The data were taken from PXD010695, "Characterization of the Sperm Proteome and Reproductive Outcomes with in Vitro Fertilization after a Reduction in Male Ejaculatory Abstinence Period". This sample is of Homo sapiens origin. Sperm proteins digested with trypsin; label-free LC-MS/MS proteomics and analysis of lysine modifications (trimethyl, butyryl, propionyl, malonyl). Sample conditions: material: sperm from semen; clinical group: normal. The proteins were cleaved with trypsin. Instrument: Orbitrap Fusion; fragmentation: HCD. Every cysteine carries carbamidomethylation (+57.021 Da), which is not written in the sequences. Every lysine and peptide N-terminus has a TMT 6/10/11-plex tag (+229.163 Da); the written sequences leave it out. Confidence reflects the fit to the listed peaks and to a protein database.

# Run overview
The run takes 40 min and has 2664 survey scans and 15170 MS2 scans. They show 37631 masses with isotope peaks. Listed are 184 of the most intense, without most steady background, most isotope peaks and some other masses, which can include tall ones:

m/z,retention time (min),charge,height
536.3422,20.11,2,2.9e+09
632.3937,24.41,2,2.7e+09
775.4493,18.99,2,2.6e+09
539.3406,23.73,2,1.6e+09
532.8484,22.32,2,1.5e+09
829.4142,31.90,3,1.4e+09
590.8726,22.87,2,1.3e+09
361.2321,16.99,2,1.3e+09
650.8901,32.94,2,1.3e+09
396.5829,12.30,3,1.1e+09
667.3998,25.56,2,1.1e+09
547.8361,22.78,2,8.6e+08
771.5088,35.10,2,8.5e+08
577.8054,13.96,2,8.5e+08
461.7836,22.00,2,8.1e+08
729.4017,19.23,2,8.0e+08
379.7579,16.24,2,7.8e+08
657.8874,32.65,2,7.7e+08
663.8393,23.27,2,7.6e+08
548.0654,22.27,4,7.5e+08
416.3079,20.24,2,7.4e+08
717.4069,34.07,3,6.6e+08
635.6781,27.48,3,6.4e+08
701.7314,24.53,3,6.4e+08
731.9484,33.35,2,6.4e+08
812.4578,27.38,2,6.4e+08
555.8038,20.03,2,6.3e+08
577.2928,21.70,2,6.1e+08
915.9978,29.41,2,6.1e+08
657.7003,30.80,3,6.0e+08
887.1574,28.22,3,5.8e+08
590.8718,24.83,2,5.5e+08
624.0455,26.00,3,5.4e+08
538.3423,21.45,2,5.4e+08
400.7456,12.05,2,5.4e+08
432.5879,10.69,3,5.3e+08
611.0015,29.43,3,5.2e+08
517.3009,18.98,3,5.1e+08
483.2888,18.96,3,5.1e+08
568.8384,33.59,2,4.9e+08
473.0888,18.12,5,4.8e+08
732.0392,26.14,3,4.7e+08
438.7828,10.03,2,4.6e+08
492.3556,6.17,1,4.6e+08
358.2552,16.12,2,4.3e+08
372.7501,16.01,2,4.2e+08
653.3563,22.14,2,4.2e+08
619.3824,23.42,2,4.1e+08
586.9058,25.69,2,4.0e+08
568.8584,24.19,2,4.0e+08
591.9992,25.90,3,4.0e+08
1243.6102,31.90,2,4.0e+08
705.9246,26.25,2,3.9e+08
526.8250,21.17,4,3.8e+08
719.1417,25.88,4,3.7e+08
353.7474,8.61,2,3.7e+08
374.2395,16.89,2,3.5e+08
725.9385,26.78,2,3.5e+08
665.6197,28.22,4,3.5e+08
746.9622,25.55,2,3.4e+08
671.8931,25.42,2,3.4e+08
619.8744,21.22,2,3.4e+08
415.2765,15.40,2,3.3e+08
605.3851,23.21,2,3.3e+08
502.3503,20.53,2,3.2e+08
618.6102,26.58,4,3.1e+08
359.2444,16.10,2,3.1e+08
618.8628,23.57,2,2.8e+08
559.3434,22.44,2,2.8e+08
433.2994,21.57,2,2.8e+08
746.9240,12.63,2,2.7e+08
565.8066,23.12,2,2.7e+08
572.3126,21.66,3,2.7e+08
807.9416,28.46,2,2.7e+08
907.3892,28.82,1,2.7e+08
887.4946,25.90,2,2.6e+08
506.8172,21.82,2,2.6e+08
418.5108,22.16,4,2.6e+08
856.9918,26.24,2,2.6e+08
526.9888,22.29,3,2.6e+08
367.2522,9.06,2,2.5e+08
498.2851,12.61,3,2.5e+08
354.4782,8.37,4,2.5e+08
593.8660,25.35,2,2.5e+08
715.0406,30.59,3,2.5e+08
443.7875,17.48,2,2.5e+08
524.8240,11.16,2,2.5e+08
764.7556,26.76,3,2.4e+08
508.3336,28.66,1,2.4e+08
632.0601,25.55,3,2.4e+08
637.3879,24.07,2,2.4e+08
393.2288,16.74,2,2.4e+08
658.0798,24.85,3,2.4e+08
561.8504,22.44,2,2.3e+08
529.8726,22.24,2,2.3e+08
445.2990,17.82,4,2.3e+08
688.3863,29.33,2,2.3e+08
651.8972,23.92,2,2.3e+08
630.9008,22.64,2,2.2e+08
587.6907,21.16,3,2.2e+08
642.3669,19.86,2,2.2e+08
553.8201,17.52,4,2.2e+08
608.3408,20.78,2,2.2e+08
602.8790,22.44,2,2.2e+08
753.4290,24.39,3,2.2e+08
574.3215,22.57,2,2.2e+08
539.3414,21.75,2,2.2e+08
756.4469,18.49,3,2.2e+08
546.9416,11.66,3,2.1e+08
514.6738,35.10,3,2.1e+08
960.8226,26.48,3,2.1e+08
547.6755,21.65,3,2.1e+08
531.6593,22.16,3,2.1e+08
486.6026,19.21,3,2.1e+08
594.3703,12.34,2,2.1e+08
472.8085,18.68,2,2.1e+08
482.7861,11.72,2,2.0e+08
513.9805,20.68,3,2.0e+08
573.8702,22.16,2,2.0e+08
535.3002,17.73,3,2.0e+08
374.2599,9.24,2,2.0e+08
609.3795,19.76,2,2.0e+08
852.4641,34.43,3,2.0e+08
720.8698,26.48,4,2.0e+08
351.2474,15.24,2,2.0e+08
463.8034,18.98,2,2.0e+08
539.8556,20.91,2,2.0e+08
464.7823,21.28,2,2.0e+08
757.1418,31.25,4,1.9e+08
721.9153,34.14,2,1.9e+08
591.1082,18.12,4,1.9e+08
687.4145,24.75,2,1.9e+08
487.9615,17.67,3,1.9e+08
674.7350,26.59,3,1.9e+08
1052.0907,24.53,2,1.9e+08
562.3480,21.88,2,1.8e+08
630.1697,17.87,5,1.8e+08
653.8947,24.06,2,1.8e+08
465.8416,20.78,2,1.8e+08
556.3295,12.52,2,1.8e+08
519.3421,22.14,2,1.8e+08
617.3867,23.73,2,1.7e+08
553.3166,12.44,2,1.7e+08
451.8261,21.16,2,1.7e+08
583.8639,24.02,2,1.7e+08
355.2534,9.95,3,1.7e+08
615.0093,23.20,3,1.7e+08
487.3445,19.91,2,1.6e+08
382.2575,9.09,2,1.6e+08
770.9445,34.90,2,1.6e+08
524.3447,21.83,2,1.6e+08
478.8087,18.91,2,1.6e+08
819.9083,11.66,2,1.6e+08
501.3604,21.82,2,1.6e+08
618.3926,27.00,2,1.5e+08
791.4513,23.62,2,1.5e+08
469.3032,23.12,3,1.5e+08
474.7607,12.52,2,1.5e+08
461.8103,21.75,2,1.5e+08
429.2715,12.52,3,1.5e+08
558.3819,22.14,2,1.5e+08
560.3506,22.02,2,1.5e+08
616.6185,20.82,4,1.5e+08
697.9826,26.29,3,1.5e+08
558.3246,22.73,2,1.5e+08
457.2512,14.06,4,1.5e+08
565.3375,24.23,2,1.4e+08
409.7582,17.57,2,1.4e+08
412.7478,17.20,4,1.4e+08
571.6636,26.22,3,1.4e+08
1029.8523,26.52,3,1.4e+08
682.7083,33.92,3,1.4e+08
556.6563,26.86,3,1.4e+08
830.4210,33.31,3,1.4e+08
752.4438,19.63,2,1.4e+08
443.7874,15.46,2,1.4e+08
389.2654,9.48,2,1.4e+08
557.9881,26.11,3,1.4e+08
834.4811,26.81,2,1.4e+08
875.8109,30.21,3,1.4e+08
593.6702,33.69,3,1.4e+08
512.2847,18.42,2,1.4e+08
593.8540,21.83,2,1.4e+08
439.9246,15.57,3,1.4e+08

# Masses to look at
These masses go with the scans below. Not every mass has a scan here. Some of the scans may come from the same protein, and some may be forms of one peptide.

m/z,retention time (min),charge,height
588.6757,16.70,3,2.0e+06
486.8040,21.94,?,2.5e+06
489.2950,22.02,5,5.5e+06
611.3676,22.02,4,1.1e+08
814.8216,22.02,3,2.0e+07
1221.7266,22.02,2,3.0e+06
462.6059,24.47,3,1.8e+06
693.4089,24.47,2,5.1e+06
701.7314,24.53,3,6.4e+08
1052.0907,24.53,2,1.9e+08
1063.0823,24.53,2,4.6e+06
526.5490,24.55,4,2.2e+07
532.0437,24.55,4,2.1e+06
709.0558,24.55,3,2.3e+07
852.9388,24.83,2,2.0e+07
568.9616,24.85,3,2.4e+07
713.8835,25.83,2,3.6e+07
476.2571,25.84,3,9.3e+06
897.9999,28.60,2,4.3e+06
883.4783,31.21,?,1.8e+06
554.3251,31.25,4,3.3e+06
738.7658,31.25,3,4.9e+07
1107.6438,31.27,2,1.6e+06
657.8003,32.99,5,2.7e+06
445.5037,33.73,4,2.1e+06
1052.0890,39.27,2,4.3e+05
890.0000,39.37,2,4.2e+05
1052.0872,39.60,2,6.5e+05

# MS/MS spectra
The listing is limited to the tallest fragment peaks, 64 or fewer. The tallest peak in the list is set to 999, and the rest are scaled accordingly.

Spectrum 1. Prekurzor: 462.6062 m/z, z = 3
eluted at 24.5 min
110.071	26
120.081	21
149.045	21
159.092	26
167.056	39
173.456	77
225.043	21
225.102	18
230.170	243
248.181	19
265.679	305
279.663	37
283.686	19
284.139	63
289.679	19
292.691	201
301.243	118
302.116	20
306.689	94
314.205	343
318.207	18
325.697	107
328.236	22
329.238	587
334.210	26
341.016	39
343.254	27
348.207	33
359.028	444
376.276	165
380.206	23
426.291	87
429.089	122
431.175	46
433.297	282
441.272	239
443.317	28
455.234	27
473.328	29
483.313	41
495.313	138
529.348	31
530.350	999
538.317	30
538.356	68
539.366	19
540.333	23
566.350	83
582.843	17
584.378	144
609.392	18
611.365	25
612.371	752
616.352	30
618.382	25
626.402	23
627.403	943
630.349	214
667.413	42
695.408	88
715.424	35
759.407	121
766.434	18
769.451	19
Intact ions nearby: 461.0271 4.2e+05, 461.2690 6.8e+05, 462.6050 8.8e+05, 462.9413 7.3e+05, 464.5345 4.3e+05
Annotated peaks: Imm-W at 159.092; whole tag at 230.170; y3++ at 265.679; internal PW at 284.139; a1 at 301.243; y4++ at 314.205; b1 at 329.238; y1 at 376.276; b2 at 426.291; internal PWM[Oxidation] at 431.175; y2 at 433.297; prec-CH4SO+++ at 441.272; y3 at 530.350; a3 at 584.378; y4-H2O at 609.392; b3 at 612.371; y4 at 627.403; b4-CH4SO at 695.408; b4 at 759.407
Candidates:
- VPWM[Oxidation]PPGK (prob. 0.99)
Protein: Outer dense fiber protein 2 (ODF2, Q5BJF6)

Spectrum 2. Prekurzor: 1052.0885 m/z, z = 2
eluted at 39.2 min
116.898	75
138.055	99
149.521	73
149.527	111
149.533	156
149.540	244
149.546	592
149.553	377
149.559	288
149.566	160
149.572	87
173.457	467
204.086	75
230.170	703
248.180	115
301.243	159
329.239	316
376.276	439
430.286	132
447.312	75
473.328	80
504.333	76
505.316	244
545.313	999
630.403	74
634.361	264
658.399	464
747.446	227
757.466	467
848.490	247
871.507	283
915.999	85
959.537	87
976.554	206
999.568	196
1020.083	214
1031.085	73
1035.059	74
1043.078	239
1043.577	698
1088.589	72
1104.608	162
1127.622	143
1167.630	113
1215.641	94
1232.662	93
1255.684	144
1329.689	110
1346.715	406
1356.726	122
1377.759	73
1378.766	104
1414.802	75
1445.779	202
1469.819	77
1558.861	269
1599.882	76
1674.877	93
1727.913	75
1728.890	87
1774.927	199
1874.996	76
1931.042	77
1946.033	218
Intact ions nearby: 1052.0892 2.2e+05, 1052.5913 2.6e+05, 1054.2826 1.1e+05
Annotated peaks: whole tag at 230.170; a1 at 301.243; b1 at 329.239; y1 at 376.276; b2 at 430.286; y2 at 505.316; b3 at 545.313; a4 at 630.403; y3 at 634.361; b4 at 658.399; y4 at 747.446; b5 at 757.466; y5 at 848.490; b6 at 871.507; y6 at 976.554; b7 at 999.568; prec-H2O++ at 1043.078; prec-NH3++ at 1043.577; y7 at 1104.608; b8 at 1127.622; y8-NH3 at 1215.641; y8 at 1232.662; b9 at 1255.684; y9-NH3 at 1329.689; y9 at 1346.715; b10 at 1356.726; y10 at 1445.779; b11 at 1469.819; y11 at 1558.861; b13 at 1727.913; y13 at 1774.927
Candidates:
- VTDLVNQQQTLEEK (prob. 0.99)
Protein: Outer dense fiber protein 2 (ODF2, Q5BJF6)

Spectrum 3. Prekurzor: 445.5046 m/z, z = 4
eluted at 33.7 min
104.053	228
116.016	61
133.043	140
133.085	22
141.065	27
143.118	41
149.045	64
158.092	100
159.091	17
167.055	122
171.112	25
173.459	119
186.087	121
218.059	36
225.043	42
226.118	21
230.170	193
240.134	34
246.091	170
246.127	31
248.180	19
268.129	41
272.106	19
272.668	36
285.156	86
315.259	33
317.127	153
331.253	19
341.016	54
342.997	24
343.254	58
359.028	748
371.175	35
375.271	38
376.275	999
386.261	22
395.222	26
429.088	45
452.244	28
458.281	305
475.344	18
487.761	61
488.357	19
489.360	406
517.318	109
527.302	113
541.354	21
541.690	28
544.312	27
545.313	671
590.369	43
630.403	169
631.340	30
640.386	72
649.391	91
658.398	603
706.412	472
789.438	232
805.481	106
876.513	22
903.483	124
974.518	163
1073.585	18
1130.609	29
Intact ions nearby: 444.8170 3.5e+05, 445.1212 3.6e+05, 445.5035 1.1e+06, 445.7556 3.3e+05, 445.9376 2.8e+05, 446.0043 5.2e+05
Annotated peaks: Imm-M at 104.053; Imm-C(cam) at 133.043; internal AV-CO at 143.118; internal NA-CO at 158.092; internal AV at 171.112; internal NA at 186.087; internal GC at 218.059; whole tag at 230.170; internal MN at 246.091; internal NAV at 285.156; a1 at 315.259; internal MNA at 317.127; b1 at 343.254; y1 at 376.275; b2 at 458.281; y2 at 489.360; a3 at 517.318; b3-H2O at 527.302; b3 at 545.313; a4 at 630.403; b4-H2O at 640.386; y3 at 649.391; b4 at 658.398; y4 at 706.412; b5 at 789.438; y5 at 805.481; y6 at 876.513; b6 at 903.483; b7 at 974.518; b8 at 1073.585; b9 at 1130.609
Candidates:
- IDSLMNAVGCLK (prob. 0.99)
Protein: Outer dense fiber protein 2 (ODF2, Q5BJF6)

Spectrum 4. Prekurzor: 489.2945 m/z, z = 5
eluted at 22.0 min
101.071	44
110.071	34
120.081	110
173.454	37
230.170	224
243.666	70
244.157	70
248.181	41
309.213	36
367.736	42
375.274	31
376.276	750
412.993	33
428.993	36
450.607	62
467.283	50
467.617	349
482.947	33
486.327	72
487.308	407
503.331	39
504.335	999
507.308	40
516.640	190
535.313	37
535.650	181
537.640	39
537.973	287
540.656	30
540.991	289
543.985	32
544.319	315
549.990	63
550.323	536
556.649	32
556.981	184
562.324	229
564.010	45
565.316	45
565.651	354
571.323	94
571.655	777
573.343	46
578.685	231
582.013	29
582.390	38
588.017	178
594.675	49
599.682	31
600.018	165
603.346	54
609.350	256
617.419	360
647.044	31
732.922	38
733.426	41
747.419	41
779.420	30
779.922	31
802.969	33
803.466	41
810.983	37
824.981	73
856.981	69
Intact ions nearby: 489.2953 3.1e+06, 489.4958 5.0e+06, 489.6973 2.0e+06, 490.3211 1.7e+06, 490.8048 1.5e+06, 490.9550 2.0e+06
Annotated peaks: Imm-Q at 101.071; Imm-F at 120.081; whole tag at 230.170; y2-NH3++ at 244.157; y3++ at 309.213; b2++ at 367.736; y1 at 376.276; b5+++ at 450.607; y2-H2O at 486.327; y2-NH3 at 487.308; y2 at 504.335; b7+++ at 537.973; b8+++ at 571.655; b9+++ at 609.350; y3 at 617.419; b10+++ at 647.044; b6++ at 732.922; b6++ 13C at 733.426; b8++ at 856.981
Candidates:
- M[Oxidation]KEEKDFTILQK (prob. 0.99)
Protein: Outer dense fiber protein 2 (ODF2, Q5BJF6)

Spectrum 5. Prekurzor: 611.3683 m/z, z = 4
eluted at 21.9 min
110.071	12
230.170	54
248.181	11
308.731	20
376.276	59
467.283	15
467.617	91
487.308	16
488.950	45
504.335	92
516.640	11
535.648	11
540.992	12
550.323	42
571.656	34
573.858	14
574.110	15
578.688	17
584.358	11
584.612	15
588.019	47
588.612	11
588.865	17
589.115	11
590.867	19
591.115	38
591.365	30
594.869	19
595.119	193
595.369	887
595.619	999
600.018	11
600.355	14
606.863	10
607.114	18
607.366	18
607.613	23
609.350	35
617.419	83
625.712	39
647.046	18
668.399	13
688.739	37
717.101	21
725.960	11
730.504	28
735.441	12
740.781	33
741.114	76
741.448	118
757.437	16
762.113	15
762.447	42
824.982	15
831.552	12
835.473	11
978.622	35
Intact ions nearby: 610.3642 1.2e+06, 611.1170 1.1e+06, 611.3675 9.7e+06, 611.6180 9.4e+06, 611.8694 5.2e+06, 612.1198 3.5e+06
Same neutral mass as scan 4, in a different charge state and at about the same time. The peaks in common include that scan's b8+++, b9+++, b10+++, y1, y2 and y3.
Annotated peaks: whole tag at 230.170; y1 at 376.276; y2-NH3 at 487.308; b6+++ at 488.950; y2 at 504.335; b8+++ at 571.656; prec-CH4SO++++ at 595.369; prec-CH4SO++++ 13C at 595.619; prec-H2O++++ at 606.863; prec-NH3++++ at 607.114; prec-NH3++++ 13C at 607.366; prec-NH3++++ 13C2 at 607.613; b9+++ at 609.350; y3 at 617.419; b10+++ at 647.046; y8++ at 725.960; y4 at 730.504; y5 at 831.552; y6 at 978.622
Candidates:
- M[Oxidation]KEEKDFTILQK (prob. 0.90)
Protein: Outer dense fiber protein 2 (ODF2, Q5BJF6)

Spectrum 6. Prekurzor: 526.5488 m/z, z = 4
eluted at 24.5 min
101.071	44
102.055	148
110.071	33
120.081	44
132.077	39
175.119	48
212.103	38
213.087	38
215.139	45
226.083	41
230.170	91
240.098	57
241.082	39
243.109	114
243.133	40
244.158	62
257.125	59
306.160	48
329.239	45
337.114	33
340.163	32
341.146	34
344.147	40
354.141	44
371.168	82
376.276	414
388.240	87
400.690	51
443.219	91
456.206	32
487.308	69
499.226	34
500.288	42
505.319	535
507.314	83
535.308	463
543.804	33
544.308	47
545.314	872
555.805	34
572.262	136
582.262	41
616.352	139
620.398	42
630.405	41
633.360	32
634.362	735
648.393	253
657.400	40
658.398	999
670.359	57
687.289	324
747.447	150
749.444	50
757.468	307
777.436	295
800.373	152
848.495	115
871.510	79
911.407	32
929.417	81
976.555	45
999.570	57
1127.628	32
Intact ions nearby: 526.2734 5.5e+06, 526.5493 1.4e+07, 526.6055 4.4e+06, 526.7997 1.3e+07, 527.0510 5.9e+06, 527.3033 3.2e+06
The same neutral mass as scan 2, in a different charge state, but 15 min earlier. Shared peaks include that scan's b7, b8, y1, y2, y3, y4, y5 and y6.
Annotated peaks: Imm-Q at 101.071; Imm-E at 102.055; internal TL at 215.139; whole tag at 230.170; internal NQ at 243.109; internal LE at 243.133; y2-H2O++ at 244.158; internal QQ at 257.125; b1 at 329.239; internal NQQ at 371.168; y1 at 376.276; y2-H2O at 487.308; internal NQQQ at 499.226; y2 at 505.319; y7-H2O++ at 543.804; b3 at 545.314; y3-H2O at 616.352; a4 at 630.405; y3 at 634.362; b4 at 658.398; y4 at 747.447; b5 at 757.468; y5 at 848.495; b6 at 871.510; y6 at 976.555; b7 at 999.570; b8 at 1127.628
Candidates:
- VTDLVNQQQTLEEK (prob. 0.99)
Protein: Outer dense fiber protein 2 (ODF2, Q5BJF6)

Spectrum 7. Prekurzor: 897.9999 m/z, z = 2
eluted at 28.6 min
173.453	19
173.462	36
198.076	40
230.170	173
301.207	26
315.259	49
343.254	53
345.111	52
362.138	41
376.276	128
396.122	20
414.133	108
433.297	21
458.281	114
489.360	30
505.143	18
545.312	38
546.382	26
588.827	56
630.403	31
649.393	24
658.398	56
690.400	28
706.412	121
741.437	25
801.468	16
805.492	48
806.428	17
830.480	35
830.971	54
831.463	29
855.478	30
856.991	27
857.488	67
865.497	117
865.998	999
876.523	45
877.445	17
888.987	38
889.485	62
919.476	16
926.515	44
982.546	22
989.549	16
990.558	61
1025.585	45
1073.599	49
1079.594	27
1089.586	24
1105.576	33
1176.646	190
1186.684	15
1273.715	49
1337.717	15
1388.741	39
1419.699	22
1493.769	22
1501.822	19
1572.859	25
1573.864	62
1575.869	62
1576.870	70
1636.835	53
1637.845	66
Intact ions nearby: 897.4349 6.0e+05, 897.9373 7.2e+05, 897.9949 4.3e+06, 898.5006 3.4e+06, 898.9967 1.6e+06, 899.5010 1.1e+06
Relative to scan 3, the neutral mass is about 16.00 Da heavier. Recurring here: scan 3's b2, b3, b4, y1, y2, y3, y4 and y6. Moved by the same mass: scan 3's b6 to 919.476, b8 to 1089.586.
Annotated peaks: whole tag at 230.170; a1 at 315.259; b1 at 343.254; y1 at 376.276; b2 at 458.281; y2 at 489.360; b3 at 545.312; a4 at 630.403; y3 at 649.393; b4 at 658.398; y4 at 706.412; b5-CH4SO at 741.437; b6-CH4SO at 855.478; prec-CH4SO++ at 865.998; y6 at 876.523; prec-H2O++ at 888.987; prec-NH3++ at 889.485; b6 at 919.476; b7-CH4SO at 926.515; y7 at 990.558; b8-CH4SO at 1025.585; y8-CH4SO at 1073.599; b8 at 1089.586; y9-CH4SO at 1186.684; y10-CH4SO at 1273.715; y10 at 1337.717; y11-CH4SO at 1388.741; b11 at 1419.699
Candidates:
- IDSLM[Oxidation]NAVGCLK (prob. 0.99)
Protein: Outer dense fiber protein 2 (ODF2, Q5BJF6)
Likely co-fragmented peptide: TAFQEALDAAGDK (2+, m/z 897.99): y5 at 690.400; b5 at 806.428; y8 at 989.549; b8 at 1105.576

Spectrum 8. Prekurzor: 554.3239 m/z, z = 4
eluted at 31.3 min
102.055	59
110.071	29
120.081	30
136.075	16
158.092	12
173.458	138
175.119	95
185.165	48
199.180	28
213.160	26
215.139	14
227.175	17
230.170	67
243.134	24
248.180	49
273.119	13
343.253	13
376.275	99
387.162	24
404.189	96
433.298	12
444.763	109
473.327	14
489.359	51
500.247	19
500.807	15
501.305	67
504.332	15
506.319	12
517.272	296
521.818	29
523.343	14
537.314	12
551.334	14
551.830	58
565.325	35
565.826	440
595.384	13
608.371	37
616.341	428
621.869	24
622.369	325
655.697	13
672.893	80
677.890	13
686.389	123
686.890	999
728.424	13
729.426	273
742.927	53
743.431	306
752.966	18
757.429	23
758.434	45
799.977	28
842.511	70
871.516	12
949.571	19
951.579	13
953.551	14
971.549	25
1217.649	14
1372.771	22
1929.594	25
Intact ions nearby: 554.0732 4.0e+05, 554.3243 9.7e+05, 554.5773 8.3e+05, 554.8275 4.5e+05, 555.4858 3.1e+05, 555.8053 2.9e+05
Annotated peaks: Imm-E at 102.055; y1-NH3 at 158.092; y1 at 175.119; internal IV-CO at 185.165; internal II-CO at 199.180; internal IV at 213.160; internal LE-CO at 215.139; internal II at 227.175; whole tag at 230.170; internal LE at 243.134; y2-NH3 at 273.119; y3-NH3 at 387.162; y3 at 404.189; b4++ at 444.763; y4-NH3 at 500.247; b5++ at 501.305; y4 at 517.272; b6++ at 565.826; y5 at 616.341; b7++ at 622.369; b8-H2O++ at 677.890; b8++ at 686.890; y6 at 729.426; b9++ at 743.431; b10++ at 799.977; y7 at 842.511; y8 at 971.549; b8 at 1372.771
Candidates:
- EKGDLELEIIVLNDR (prob. 0.99)
Protein: Outer dense fiber protein 2 (ODF2, Q5BJF6)

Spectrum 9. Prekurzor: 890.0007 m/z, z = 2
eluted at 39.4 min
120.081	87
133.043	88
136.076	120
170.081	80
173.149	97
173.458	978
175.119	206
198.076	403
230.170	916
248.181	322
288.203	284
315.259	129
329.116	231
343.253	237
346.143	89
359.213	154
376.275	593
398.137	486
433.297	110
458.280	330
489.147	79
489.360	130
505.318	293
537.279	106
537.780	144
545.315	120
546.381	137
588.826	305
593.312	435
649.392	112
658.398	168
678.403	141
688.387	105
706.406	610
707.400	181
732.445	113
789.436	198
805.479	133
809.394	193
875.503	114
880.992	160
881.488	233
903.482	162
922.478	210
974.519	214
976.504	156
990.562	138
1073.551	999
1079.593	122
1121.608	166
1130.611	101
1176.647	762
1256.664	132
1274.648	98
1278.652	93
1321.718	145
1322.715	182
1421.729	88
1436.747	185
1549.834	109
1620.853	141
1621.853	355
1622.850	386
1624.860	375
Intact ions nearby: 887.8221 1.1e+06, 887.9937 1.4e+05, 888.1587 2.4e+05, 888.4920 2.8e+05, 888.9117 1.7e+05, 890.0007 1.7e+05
Same neutral mass as scan 3, at another charge, but 6 min later. Recurring here: scan 3's b6, b7, b9, y1, y2, y3, y4 and y5.
Annotated peaks: Imm-C(cam) at 133.043; whole tag at 230.170; a1 at 315.259; b1 at 343.253; y1 at 376.275; b2 at 458.280; y2 at 489.360; b3 at 545.315; y3 at 649.392; b4 at 658.398; y4 at 706.406; b5 at 789.436; y5 at 805.479; prec-H2O++ at 880.992; prec-NH3++ at 881.488; b6 at 903.482; b7 at 974.519; y7 at 990.562; y8 at 1121.608; b9 at 1130.611; y10 at 1321.718; y10 13C at 1322.715; y11 at 1436.747
Candidates:
- IDSLMNAVGCLK (prob. 0.99)
Protein: Outer dense fiber protein 2 (ODF2, Q5BJF6)

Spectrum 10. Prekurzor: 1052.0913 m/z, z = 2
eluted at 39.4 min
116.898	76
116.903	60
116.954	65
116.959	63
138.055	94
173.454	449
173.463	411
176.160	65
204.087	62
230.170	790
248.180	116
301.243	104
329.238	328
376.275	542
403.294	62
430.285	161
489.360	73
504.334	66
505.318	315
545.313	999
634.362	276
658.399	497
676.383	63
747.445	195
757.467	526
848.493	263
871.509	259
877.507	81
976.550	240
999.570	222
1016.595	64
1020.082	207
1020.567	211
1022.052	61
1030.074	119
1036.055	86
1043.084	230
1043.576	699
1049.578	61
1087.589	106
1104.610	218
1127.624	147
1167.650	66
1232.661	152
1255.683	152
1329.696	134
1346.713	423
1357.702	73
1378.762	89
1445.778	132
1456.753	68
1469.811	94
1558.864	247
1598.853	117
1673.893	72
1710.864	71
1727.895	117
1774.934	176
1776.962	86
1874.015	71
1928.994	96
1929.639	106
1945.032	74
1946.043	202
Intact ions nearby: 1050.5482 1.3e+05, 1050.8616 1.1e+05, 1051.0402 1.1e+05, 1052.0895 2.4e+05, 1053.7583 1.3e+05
Same neutral mass as scan 6, in a different charge state, but 15 min later. Shared peaks include scan 6's b7, b8, y1, y2, y3, y4, y5 and y6.
Annotated peaks: whole tag at 230.170; a1 at 301.243; b1 at 329.238; y1 at 376.275; b2 at 430.285; y2 at 505.318; b3 at 545.313; y3 at 634.362; b4 at 658.399; y4 at 747.445; b5 at 757.467; y5 at 848.493; b6 at 871.509; y6 at 976.550; b7 at 999.570; prec-H2O++ at 1043.084; prec-NH3++ at 1043.576; y7-NH3 at 1087.589; y7 at 1104.610; b8 at 1127.624; y8 at 1232.661; b9 at 1255.683; y9 at 1346.713; y10 at 1445.778; b11 at 1469.811; y11 at 1558.864; b12 at 1598.853; y12 at 1673.893; b13-NH3 at 1710.864; b13 at 1727.895; y13 at 1774.934
Candidates:
- VTDLVNQQQTLEEK (prob. 0.99)
Protein: Outer dense fiber protein 2 (ODF2, Q5BJF6)

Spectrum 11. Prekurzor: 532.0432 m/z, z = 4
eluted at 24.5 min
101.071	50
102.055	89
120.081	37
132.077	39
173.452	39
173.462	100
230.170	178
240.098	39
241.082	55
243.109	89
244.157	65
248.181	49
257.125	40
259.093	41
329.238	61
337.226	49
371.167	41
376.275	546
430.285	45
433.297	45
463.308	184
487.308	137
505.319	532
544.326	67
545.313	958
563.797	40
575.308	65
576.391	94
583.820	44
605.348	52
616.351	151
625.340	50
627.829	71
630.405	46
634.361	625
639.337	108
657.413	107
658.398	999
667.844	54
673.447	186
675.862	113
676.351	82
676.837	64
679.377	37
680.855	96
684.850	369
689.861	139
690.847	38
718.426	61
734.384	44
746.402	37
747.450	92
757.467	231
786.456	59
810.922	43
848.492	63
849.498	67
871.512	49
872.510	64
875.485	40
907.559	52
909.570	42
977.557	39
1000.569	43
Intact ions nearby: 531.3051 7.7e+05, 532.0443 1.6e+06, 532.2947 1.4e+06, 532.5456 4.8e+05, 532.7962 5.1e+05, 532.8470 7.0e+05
Annotated peaks: -
Candidates: no reliable match

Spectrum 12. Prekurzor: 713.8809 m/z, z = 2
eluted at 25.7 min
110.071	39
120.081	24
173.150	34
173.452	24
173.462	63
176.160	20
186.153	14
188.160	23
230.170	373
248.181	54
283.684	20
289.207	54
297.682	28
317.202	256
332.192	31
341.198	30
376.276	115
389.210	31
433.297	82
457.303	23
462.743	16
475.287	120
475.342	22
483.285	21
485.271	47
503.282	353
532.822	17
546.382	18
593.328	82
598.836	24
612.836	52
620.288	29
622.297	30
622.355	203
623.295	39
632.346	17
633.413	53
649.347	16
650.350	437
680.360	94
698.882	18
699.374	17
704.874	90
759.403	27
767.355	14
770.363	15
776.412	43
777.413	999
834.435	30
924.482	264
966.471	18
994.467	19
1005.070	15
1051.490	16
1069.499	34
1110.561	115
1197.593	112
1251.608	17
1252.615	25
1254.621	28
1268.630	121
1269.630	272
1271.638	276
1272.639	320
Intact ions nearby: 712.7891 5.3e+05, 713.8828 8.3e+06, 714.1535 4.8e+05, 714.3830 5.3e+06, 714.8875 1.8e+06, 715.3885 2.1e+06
Annotated peaks: Imm-F at 120.081; whole tag at 230.170; a1 at 289.207; b1 at 317.202; y1 at 376.276; y5++ at 389.210; y2 at 433.297; y6++ at 462.743; a2 at 475.287; b2-H2O at 485.271; b2 at 503.282; y3 at 593.328; a3 at 622.355; b3-H2O at 632.346; b3 at 650.350; y4 at 680.360; prec-H2O++ at 704.874; y5-H2O at 759.403; y5 at 777.413; b5 at 834.435; y6 at 924.482; a6 at 966.471; b6 at 994.467; b7 at 1051.490; y7 at 1110.561
Candidates:
- SWFPSCGK (prob. 0.99)
Protein: a variant or close relative of Outer dense fiber protein 2 (ODF2, Q5BJF6)

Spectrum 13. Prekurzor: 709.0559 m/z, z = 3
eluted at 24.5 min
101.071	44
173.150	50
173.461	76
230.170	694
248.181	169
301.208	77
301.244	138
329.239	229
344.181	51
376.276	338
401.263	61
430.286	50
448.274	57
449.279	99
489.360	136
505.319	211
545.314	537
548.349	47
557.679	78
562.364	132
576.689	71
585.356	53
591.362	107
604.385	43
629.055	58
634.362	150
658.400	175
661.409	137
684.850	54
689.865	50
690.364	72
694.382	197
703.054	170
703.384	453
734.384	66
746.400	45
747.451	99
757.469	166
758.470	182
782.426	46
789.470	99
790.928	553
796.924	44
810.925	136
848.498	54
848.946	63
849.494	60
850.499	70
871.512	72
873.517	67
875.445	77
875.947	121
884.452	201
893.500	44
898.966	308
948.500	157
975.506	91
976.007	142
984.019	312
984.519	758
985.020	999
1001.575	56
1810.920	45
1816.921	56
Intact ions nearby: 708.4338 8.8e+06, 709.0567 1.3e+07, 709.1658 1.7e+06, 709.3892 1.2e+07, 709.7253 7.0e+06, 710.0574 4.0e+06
Annotated peaks: -
Candidates: no reliable match

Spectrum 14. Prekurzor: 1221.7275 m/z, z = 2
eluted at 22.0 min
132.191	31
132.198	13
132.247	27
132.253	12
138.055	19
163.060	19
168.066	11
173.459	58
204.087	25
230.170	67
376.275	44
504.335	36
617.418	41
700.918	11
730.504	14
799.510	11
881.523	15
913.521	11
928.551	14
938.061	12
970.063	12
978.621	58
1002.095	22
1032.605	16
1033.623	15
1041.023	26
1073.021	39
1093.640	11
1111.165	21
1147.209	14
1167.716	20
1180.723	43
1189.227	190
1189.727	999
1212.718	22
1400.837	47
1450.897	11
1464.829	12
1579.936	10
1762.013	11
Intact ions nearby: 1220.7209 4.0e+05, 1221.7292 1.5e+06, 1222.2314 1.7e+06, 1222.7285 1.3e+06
Same neutral mass as scan 5, at another charge and at about the same time. Recurring here: scan 5's y1, y2, y3, y4 and y6.
Annotated peaks: whole tag at 230.170; y1 at 376.275; y2 at 504.335; y3 at 617.418; y4 at 730.504; b3-CH4SO at 799.510; b9++ at 913.521; b4-CH4SO at 928.551; b10++ at 970.063; y6 at 978.621; y11++ at 1033.623; y7 at 1093.640; prec-CH4SO++ at 1189.727; prec-H2O++ at 1212.718; b6-CH4SO at 1400.837; y8 at 1450.897; b6 at 1464.829; y9 at 1579.936
Candidates:
- M[Oxidation]KEEKDFTILQK (prob. 0.90)
Protein: Outer dense fiber protein 2 (ODF2, Q5BJF6)

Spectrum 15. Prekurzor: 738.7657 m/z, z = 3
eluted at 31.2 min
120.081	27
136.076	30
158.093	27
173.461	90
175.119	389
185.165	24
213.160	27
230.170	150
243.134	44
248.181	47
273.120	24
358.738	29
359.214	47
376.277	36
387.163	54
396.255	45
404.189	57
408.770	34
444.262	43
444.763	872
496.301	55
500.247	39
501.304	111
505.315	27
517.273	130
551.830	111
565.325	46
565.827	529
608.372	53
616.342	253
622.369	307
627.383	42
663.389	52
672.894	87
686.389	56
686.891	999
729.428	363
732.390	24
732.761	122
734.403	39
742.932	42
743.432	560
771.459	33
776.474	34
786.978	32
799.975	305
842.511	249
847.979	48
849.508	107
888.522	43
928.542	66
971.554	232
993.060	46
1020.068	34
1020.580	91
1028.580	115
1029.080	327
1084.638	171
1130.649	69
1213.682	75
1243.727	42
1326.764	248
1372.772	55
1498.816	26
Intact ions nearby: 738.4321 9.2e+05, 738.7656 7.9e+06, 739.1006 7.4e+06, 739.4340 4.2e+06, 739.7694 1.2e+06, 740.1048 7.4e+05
Same neutral mass as scan 8, at another charge and at about the same time. Recurring here: that scan's b10++, y1, y3, y4, y5, y6, y7 and y8.
Annotated peaks: y1-NH3 at 158.093; y1 at 175.119; internal IV-CO at 185.165; internal IV at 213.160; whole tag at 230.170; internal LE at 243.134; y2-NH3 at 273.120; b2++ at 358.738; b1 at 359.214; y3-NH3 at 387.163; y3 at 404.189; b4++ at 444.763; y4-NH3 at 500.247; b5++ at 501.304; y4 at 517.273; b6++ at 565.827; y5 at 616.342; b7++ at 622.369; b8++ at 686.891; y6 at 729.428; prec-H2O+++ at 732.761; b9++ at 743.432; b10++ at 799.975; y7 at 842.511; b11++ at 849.508; b4 at 888.522; y14++ at 928.542; y8 at 971.554; b14++ at 1020.580; y9 at 1084.638; b6 at 1130.649; y10 at 1213.682; b7 at 1243.727; y11 at 1326.764; b8 at 1372.772; y13 at 1498.816
Candidates:
- EKGDLELEIIVLNDR (prob. 0.99)
Protein: Outer dense fiber protein 2 (ODF2, Q5BJF6)

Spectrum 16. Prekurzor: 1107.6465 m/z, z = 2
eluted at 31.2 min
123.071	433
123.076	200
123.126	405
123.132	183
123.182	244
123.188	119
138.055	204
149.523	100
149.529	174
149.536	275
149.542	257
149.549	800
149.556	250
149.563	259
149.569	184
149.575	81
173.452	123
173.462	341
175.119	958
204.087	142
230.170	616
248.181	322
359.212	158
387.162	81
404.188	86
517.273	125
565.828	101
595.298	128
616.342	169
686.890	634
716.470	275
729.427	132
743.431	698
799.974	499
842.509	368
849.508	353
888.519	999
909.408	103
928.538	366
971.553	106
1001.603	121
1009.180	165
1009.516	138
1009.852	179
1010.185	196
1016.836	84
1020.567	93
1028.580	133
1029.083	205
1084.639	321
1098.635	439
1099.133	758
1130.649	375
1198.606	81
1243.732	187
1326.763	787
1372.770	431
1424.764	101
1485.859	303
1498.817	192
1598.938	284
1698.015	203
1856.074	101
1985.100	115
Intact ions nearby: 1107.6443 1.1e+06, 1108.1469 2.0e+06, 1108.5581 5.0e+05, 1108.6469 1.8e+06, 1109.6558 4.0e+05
Same neutral mass as scan 15, at another charge and at about the same time. Recurring here: scan 15's y5, y6, y7, y8, y9, y11, y13 and y14++.
Annotated peaks: y1 at 175.119; whole tag at 230.170; b1 at 359.212; y3-NH3 at 387.162; y3 at 404.188; y4 at 517.273; y5 at 616.342; b8++ at 686.890; b2 at 716.470; y6 at 729.427; b9++ at 743.431; b10++ at 799.974; y7 at 842.509; b11++ at 849.508; b4 at 888.519; y14++ at 928.538; y8 at 971.553; b5 at 1001.603; y9 at 1084.639; prec-H2O++ at 1098.635; prec-NH3++ at 1099.133; b6 at 1130.649; b7 at 1243.732; y11 at 1326.763; b8 at 1372.770; y12-NH3 at 1424.764; b9 at 1485.859; y13 at 1498.817; b10 at 1598.938; b11 at 1698.015; y14 at 1856.074
Candidates:
- EKGDLELEIIVLNDR (prob. 0.99)
Protein: Outer dense fiber protein 2 (ODF2, Q5BJF6)

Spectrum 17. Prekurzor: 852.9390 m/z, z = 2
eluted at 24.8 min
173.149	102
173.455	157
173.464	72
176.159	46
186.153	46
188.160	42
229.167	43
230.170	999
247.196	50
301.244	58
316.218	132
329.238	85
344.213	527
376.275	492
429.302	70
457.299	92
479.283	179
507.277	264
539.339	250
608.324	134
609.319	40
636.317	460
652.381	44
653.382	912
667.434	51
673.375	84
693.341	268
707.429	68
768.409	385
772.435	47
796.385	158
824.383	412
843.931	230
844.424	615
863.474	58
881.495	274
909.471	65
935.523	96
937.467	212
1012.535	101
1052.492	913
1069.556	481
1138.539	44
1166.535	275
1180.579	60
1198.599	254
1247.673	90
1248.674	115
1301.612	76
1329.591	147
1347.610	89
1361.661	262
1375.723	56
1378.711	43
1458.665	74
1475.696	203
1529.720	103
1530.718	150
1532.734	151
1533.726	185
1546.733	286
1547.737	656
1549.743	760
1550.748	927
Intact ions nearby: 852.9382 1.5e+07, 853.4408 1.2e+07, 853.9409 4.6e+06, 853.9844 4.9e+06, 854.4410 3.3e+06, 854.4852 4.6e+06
Annotated peaks: whole tag at 230.170; a1 at 316.218; b1 at 344.213; y1 at 376.275; a2 at 479.283; b2 at 507.277; y2 at 539.339; a3 at 608.324; b3 at 636.317; y3 at 653.382; b4 at 693.341; y4 at 768.409; a5 at 796.385; b5 at 824.383; prec-H2O++ at 843.931; prec-NH3++ at 844.424; y5 at 881.495; a6 at 909.471; b6 at 937.467; y6 at 1012.535; b7 at 1052.492; y7 at 1069.556; a8 at 1138.539; b8 at 1166.535; y8-H2O at 1180.579; y8 at 1198.599; a9 at 1301.612; b9 at 1329.591; y9 at 1361.661
Candidates:
- NYEGMIDNYK (prob. 0.99)
Protein: Outer dense fiber protein 2 (ODF2, Q5BJF6)

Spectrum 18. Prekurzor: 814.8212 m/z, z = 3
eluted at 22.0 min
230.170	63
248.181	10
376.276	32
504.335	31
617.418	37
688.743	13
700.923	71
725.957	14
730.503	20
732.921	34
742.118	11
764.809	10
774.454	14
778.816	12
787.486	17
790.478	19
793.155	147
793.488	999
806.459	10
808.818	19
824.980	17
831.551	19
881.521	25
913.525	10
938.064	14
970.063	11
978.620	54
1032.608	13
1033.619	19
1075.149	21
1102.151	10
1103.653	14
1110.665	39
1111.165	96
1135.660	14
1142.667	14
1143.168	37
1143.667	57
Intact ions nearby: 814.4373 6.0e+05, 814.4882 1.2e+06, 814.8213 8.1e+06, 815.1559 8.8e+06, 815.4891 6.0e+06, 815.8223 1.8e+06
The same neutral mass as scan 14, at another charge and at about the same time. Recurring here: scan 14's b9++, b10++, y1, y2, y3, y4, y6 and y11++.
Annotated peaks: whole tag at 230.170; y1 at 376.276; y2 at 504.335; y3 at 617.418; y8++ at 725.957; y4 at 730.503; b6++ at 732.921; y9++ at 790.478; prec-CH4SO+++ at 793.488; b7++ at 806.459; prec-H2O+++ at 808.818; y5 at 831.551; b9++ at 913.525; b10++ at 970.063; y6 at 978.620; y11++ at 1033.619
Candidates:
- M[Oxidation]KEEKDFTILQK (prob. 0.99)
Protein: Outer dense fiber protein 2 (ODF2, Q5BJF6)

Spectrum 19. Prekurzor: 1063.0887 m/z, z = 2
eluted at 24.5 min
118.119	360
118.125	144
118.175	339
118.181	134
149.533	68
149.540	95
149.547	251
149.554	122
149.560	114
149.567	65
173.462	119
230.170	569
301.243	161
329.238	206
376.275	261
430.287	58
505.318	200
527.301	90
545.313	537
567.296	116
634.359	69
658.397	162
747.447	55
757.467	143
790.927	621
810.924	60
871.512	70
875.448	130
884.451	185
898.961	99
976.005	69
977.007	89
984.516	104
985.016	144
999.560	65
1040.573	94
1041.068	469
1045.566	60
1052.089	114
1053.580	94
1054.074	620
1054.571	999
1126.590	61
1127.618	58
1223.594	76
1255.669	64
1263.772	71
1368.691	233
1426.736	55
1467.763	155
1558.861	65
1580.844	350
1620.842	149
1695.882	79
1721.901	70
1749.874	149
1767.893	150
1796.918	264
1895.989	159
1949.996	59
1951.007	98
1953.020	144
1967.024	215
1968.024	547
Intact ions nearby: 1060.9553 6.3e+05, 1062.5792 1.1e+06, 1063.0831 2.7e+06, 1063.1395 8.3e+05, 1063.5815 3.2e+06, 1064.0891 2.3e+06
Annotated peaks: -
Candidates: no reliable match

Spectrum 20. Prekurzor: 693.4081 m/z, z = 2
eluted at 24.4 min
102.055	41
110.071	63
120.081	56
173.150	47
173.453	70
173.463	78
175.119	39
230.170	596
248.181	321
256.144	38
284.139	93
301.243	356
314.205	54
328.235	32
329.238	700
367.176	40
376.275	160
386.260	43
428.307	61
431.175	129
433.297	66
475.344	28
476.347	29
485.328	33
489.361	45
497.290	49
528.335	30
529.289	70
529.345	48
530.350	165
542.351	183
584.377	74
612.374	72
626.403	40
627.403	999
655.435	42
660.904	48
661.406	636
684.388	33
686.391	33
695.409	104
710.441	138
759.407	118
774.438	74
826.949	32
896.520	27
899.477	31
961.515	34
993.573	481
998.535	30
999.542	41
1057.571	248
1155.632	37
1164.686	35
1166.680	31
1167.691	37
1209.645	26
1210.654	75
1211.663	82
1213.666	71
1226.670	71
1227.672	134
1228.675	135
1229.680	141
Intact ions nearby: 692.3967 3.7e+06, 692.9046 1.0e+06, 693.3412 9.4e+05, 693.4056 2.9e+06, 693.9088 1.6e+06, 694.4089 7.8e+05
Same neutral mass as scan 1, in a different charge state and at about the same time. The peaks in common include that scan's b1, b3, b4, y1, y2, y3, y4 and y4++.
Annotated peaks: whole tag at 230.170; a1 at 301.243; y4++ at 314.205; b1 at 329.238; y1 at 376.275; internal PWM[Oxidation] at 431.175; y2 at 433.297; y7-CH4SO++ at 497.290; y7++ at 529.289; y3 at 530.350; a3 at 584.377; b3 at 612.374; y4 at 627.403; prec-CH4SO++ at 661.406; b4-CH4SO at 695.409; y5-CH4SO at 710.441; b4 at 759.407; y5 at 774.438; y6-CH4SO at 896.520; y7-CH4SO at 993.573; y7 at 1057.571
Candidates:
- VPWM[Oxidation]PPGK (prob. 0.99)
Protein: Outer dense fiber protein 2 (ODF2, Q5BJF6)

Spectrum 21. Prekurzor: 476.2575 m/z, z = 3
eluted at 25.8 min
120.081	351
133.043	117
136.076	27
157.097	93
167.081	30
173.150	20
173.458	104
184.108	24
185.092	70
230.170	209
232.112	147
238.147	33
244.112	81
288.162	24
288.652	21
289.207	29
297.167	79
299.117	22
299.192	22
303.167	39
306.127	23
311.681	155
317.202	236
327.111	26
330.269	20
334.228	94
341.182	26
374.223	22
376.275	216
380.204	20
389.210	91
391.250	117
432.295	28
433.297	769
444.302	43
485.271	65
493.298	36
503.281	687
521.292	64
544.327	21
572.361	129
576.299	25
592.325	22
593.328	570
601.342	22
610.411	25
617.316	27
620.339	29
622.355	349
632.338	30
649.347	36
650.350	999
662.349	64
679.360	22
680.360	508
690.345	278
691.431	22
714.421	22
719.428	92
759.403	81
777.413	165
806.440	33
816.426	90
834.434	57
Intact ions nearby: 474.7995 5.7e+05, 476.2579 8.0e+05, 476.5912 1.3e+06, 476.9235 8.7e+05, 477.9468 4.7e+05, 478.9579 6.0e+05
The same neutral mass as scan 12, in a different charge state and at about the same time. Recurring here: scan 12's b3, b5, y1, y2, y3, y4, y5 and y5++.
Annotated peaks: Imm-F at 120.081; Imm-C(cam) at 133.043; internal PS-CO at 157.097; internal PS-H2O at 167.081; internal PS at 185.092; whole tag at 230.170; y3-NH3++ at 288.652; a1 at 289.207; y3++ at 297.167; b1 at 317.202; y1 at 376.275; y5-H2O++ at 380.204; y5++ at 389.210; y2 at 433.297; b2-H2O at 485.271; b2 at 503.281; y3-NH3 at 576.299; y3 at 593.328; a3 at 622.355; b3-H2O at 632.338; b3 at 650.350; y4-H2O at 662.349; y4 at 680.360; y5-H2O at 759.403; y5 at 777.413; a5 at 806.440; b5-H2O at 816.426; b5 at 834.434
Candidates:
- SWFPSCGK (prob. 0.99)
Protein: a variant or close relative of Outer dense fiber protein 2 (ODF2, Q5BJF6)

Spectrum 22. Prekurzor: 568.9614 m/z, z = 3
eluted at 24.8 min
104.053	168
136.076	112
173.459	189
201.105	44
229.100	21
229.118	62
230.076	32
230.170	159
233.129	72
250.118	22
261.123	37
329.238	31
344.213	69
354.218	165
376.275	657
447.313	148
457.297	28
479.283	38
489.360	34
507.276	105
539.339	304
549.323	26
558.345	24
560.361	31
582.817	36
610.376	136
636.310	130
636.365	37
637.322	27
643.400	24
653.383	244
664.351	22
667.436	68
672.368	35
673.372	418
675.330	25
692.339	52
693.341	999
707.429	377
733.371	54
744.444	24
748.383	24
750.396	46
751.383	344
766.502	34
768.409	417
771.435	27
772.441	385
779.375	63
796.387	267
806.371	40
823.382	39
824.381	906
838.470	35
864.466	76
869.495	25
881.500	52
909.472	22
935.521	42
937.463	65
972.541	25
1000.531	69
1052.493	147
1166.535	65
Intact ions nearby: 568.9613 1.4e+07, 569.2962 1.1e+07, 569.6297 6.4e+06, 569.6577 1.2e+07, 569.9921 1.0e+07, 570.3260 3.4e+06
Same neutral mass as scan 17, at another charge and at about the same time. The peaks in common include that scan's b6, b7, b8, y1, y2, y3, y4 and y5.
Annotated peaks: Imm-M at 104.053; Imm-Y at 136.076; internal ID at 229.118; internal DN at 230.076; whole tag at 230.170; b1 at 344.213; y1 at 376.275; a2 at 479.283; b2 at 507.276; y2 at 539.339; y3 at 653.383; b4-H2O at 675.330; b4 at 693.341; y4-H2O at 750.396; y4-NH3 at 751.383; y4 at 768.409; a5 at 796.387; b5-H2O at 806.371; b5 at 824.381; y5-NH3 at 864.466; y5 at 881.500; a6 at 909.472; b6 at 937.463; b7 at 1052.493; b8 at 1166.535
Candidates:
- NYEGMIDNYK (prob. 0.99)
Protein: Outer dense fiber protein 2 (ODF2, Q5BJF6)
Likely co-fragmented peptide: VTGADVPMPYAK (3+, m/z 569.66): y2 at 447.313; b4 at 558.345; y3 at 610.376; b5 at 673.372; y4 at 707.429; b6 at 772.441; y5 at 838.470; b7 at 869.495; y6 at 935.521; b8 at 1000.531

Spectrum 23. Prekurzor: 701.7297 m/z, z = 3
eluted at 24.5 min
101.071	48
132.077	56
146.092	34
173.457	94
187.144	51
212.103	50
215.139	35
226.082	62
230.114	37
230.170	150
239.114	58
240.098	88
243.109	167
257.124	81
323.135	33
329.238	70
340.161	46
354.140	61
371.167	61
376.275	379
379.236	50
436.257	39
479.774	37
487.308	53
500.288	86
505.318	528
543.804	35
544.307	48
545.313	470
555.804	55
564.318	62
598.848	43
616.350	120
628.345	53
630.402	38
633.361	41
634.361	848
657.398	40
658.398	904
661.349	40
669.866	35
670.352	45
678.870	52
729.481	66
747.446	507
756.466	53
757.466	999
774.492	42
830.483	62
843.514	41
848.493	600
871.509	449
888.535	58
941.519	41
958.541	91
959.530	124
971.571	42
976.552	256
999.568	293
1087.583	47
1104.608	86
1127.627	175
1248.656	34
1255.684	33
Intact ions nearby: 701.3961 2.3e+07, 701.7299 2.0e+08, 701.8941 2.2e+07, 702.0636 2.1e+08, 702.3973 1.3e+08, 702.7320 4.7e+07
The same neutral mass as scan 10, in a different charge state, but 15 min earlier. The peaks in common include scan 10's b9, y1, y2, y3, y4, y5, y6 and y7.
Annotated peaks: Imm-Q at 101.071; internal TL-CO at 187.144; internal QT-H2O at 212.103; internal TL at 215.139; internal QT at 230.114; whole tag at 230.170; internal NQ at 243.109; internal QQ at 257.124; b1 at 329.238; internal NQQ at 371.167; y1 at 376.275; y6-H2O++ at 479.774; y2-H2O at 487.308; y2 at 505.318; y7-H2O++ at 543.804; b3 at 545.313; y3-H2O at 616.350; a4 at 630.402; y3 at 634.361; b4 at 658.398; y4 at 747.446; b5 at 757.466; y5-H2O at 830.483; a6 at 843.514; y5 at 848.493; b6 at 871.509; y6-H2O at 958.541; y6-NH3 at 959.530; a7 at 971.571; y6 at 976.552; b7 at 999.568; y7-NH3 at 1087.583; y7 at 1104.608; b8 at 1127.627; b9 at 1255.684
Candidates:
- VTDLVNQQQTLEEK (prob. 0.99)
Protein: Outer dense fiber protein 2 (ODF2, Q5BJF6)

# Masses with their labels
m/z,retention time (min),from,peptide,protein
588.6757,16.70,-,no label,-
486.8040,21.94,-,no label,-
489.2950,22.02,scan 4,M[Oxidation]KEEKDFTILQK,ODF2
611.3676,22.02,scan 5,M[Oxidation]KEEKDFTILQK,ODF2
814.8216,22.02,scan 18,M[Oxidation]KEEKDFTILQK,ODF2
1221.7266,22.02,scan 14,M[Oxidation]KEEKDFTILQK,ODF2
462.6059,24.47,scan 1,VPWM[Oxidation]PPGK,ODF2
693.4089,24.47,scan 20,VPWM[Oxidation]PPGK,ODF2
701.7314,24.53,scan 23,VTDLVNQQQTLEEK,ODF2
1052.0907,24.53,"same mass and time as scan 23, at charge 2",VTDLVNQQQTLEEK,ODF2
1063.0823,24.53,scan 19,no label,-
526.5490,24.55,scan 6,VTDLVNQQQTLEEK,ODF2
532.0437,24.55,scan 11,no label,-
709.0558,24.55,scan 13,no label,-
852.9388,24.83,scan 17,NYEGMIDNYK,ODF2
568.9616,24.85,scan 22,NYEGMIDNYK,ODF2
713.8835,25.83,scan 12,SWFPSCGK,a variant or close relative of ODF2
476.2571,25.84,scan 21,SWFPSCGK,a variant or close relative of ODF2
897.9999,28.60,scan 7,IDSLM[Oxidation]NAVGCLK,ODF2
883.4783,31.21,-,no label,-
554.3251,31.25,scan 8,EKGDLELEIIVLNDR,ODF2
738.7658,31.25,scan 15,EKGDLELEIIVLNDR,ODF2
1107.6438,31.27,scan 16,EKGDLELEIIVLNDR,ODF2
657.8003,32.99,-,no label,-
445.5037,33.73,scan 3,IDSLMNAVGCLK,ODF2
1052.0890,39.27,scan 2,VTDLVNQQQTLEEK,ODF2
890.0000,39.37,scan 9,IDSLMNAVGCLK,ODF2
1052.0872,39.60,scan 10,VTDLVNQQQTLEEK,ODF2

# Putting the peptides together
- Scans 1, 2, 3, 4, 5, 6, 7, 8, 9, 10, 12, 14, 15, 16, 17, 18, 20, 21, 22 and 23: 7 peptides of Outer dense fiber protein 2 (ODF2, Q5BJF6) or of its close relatives.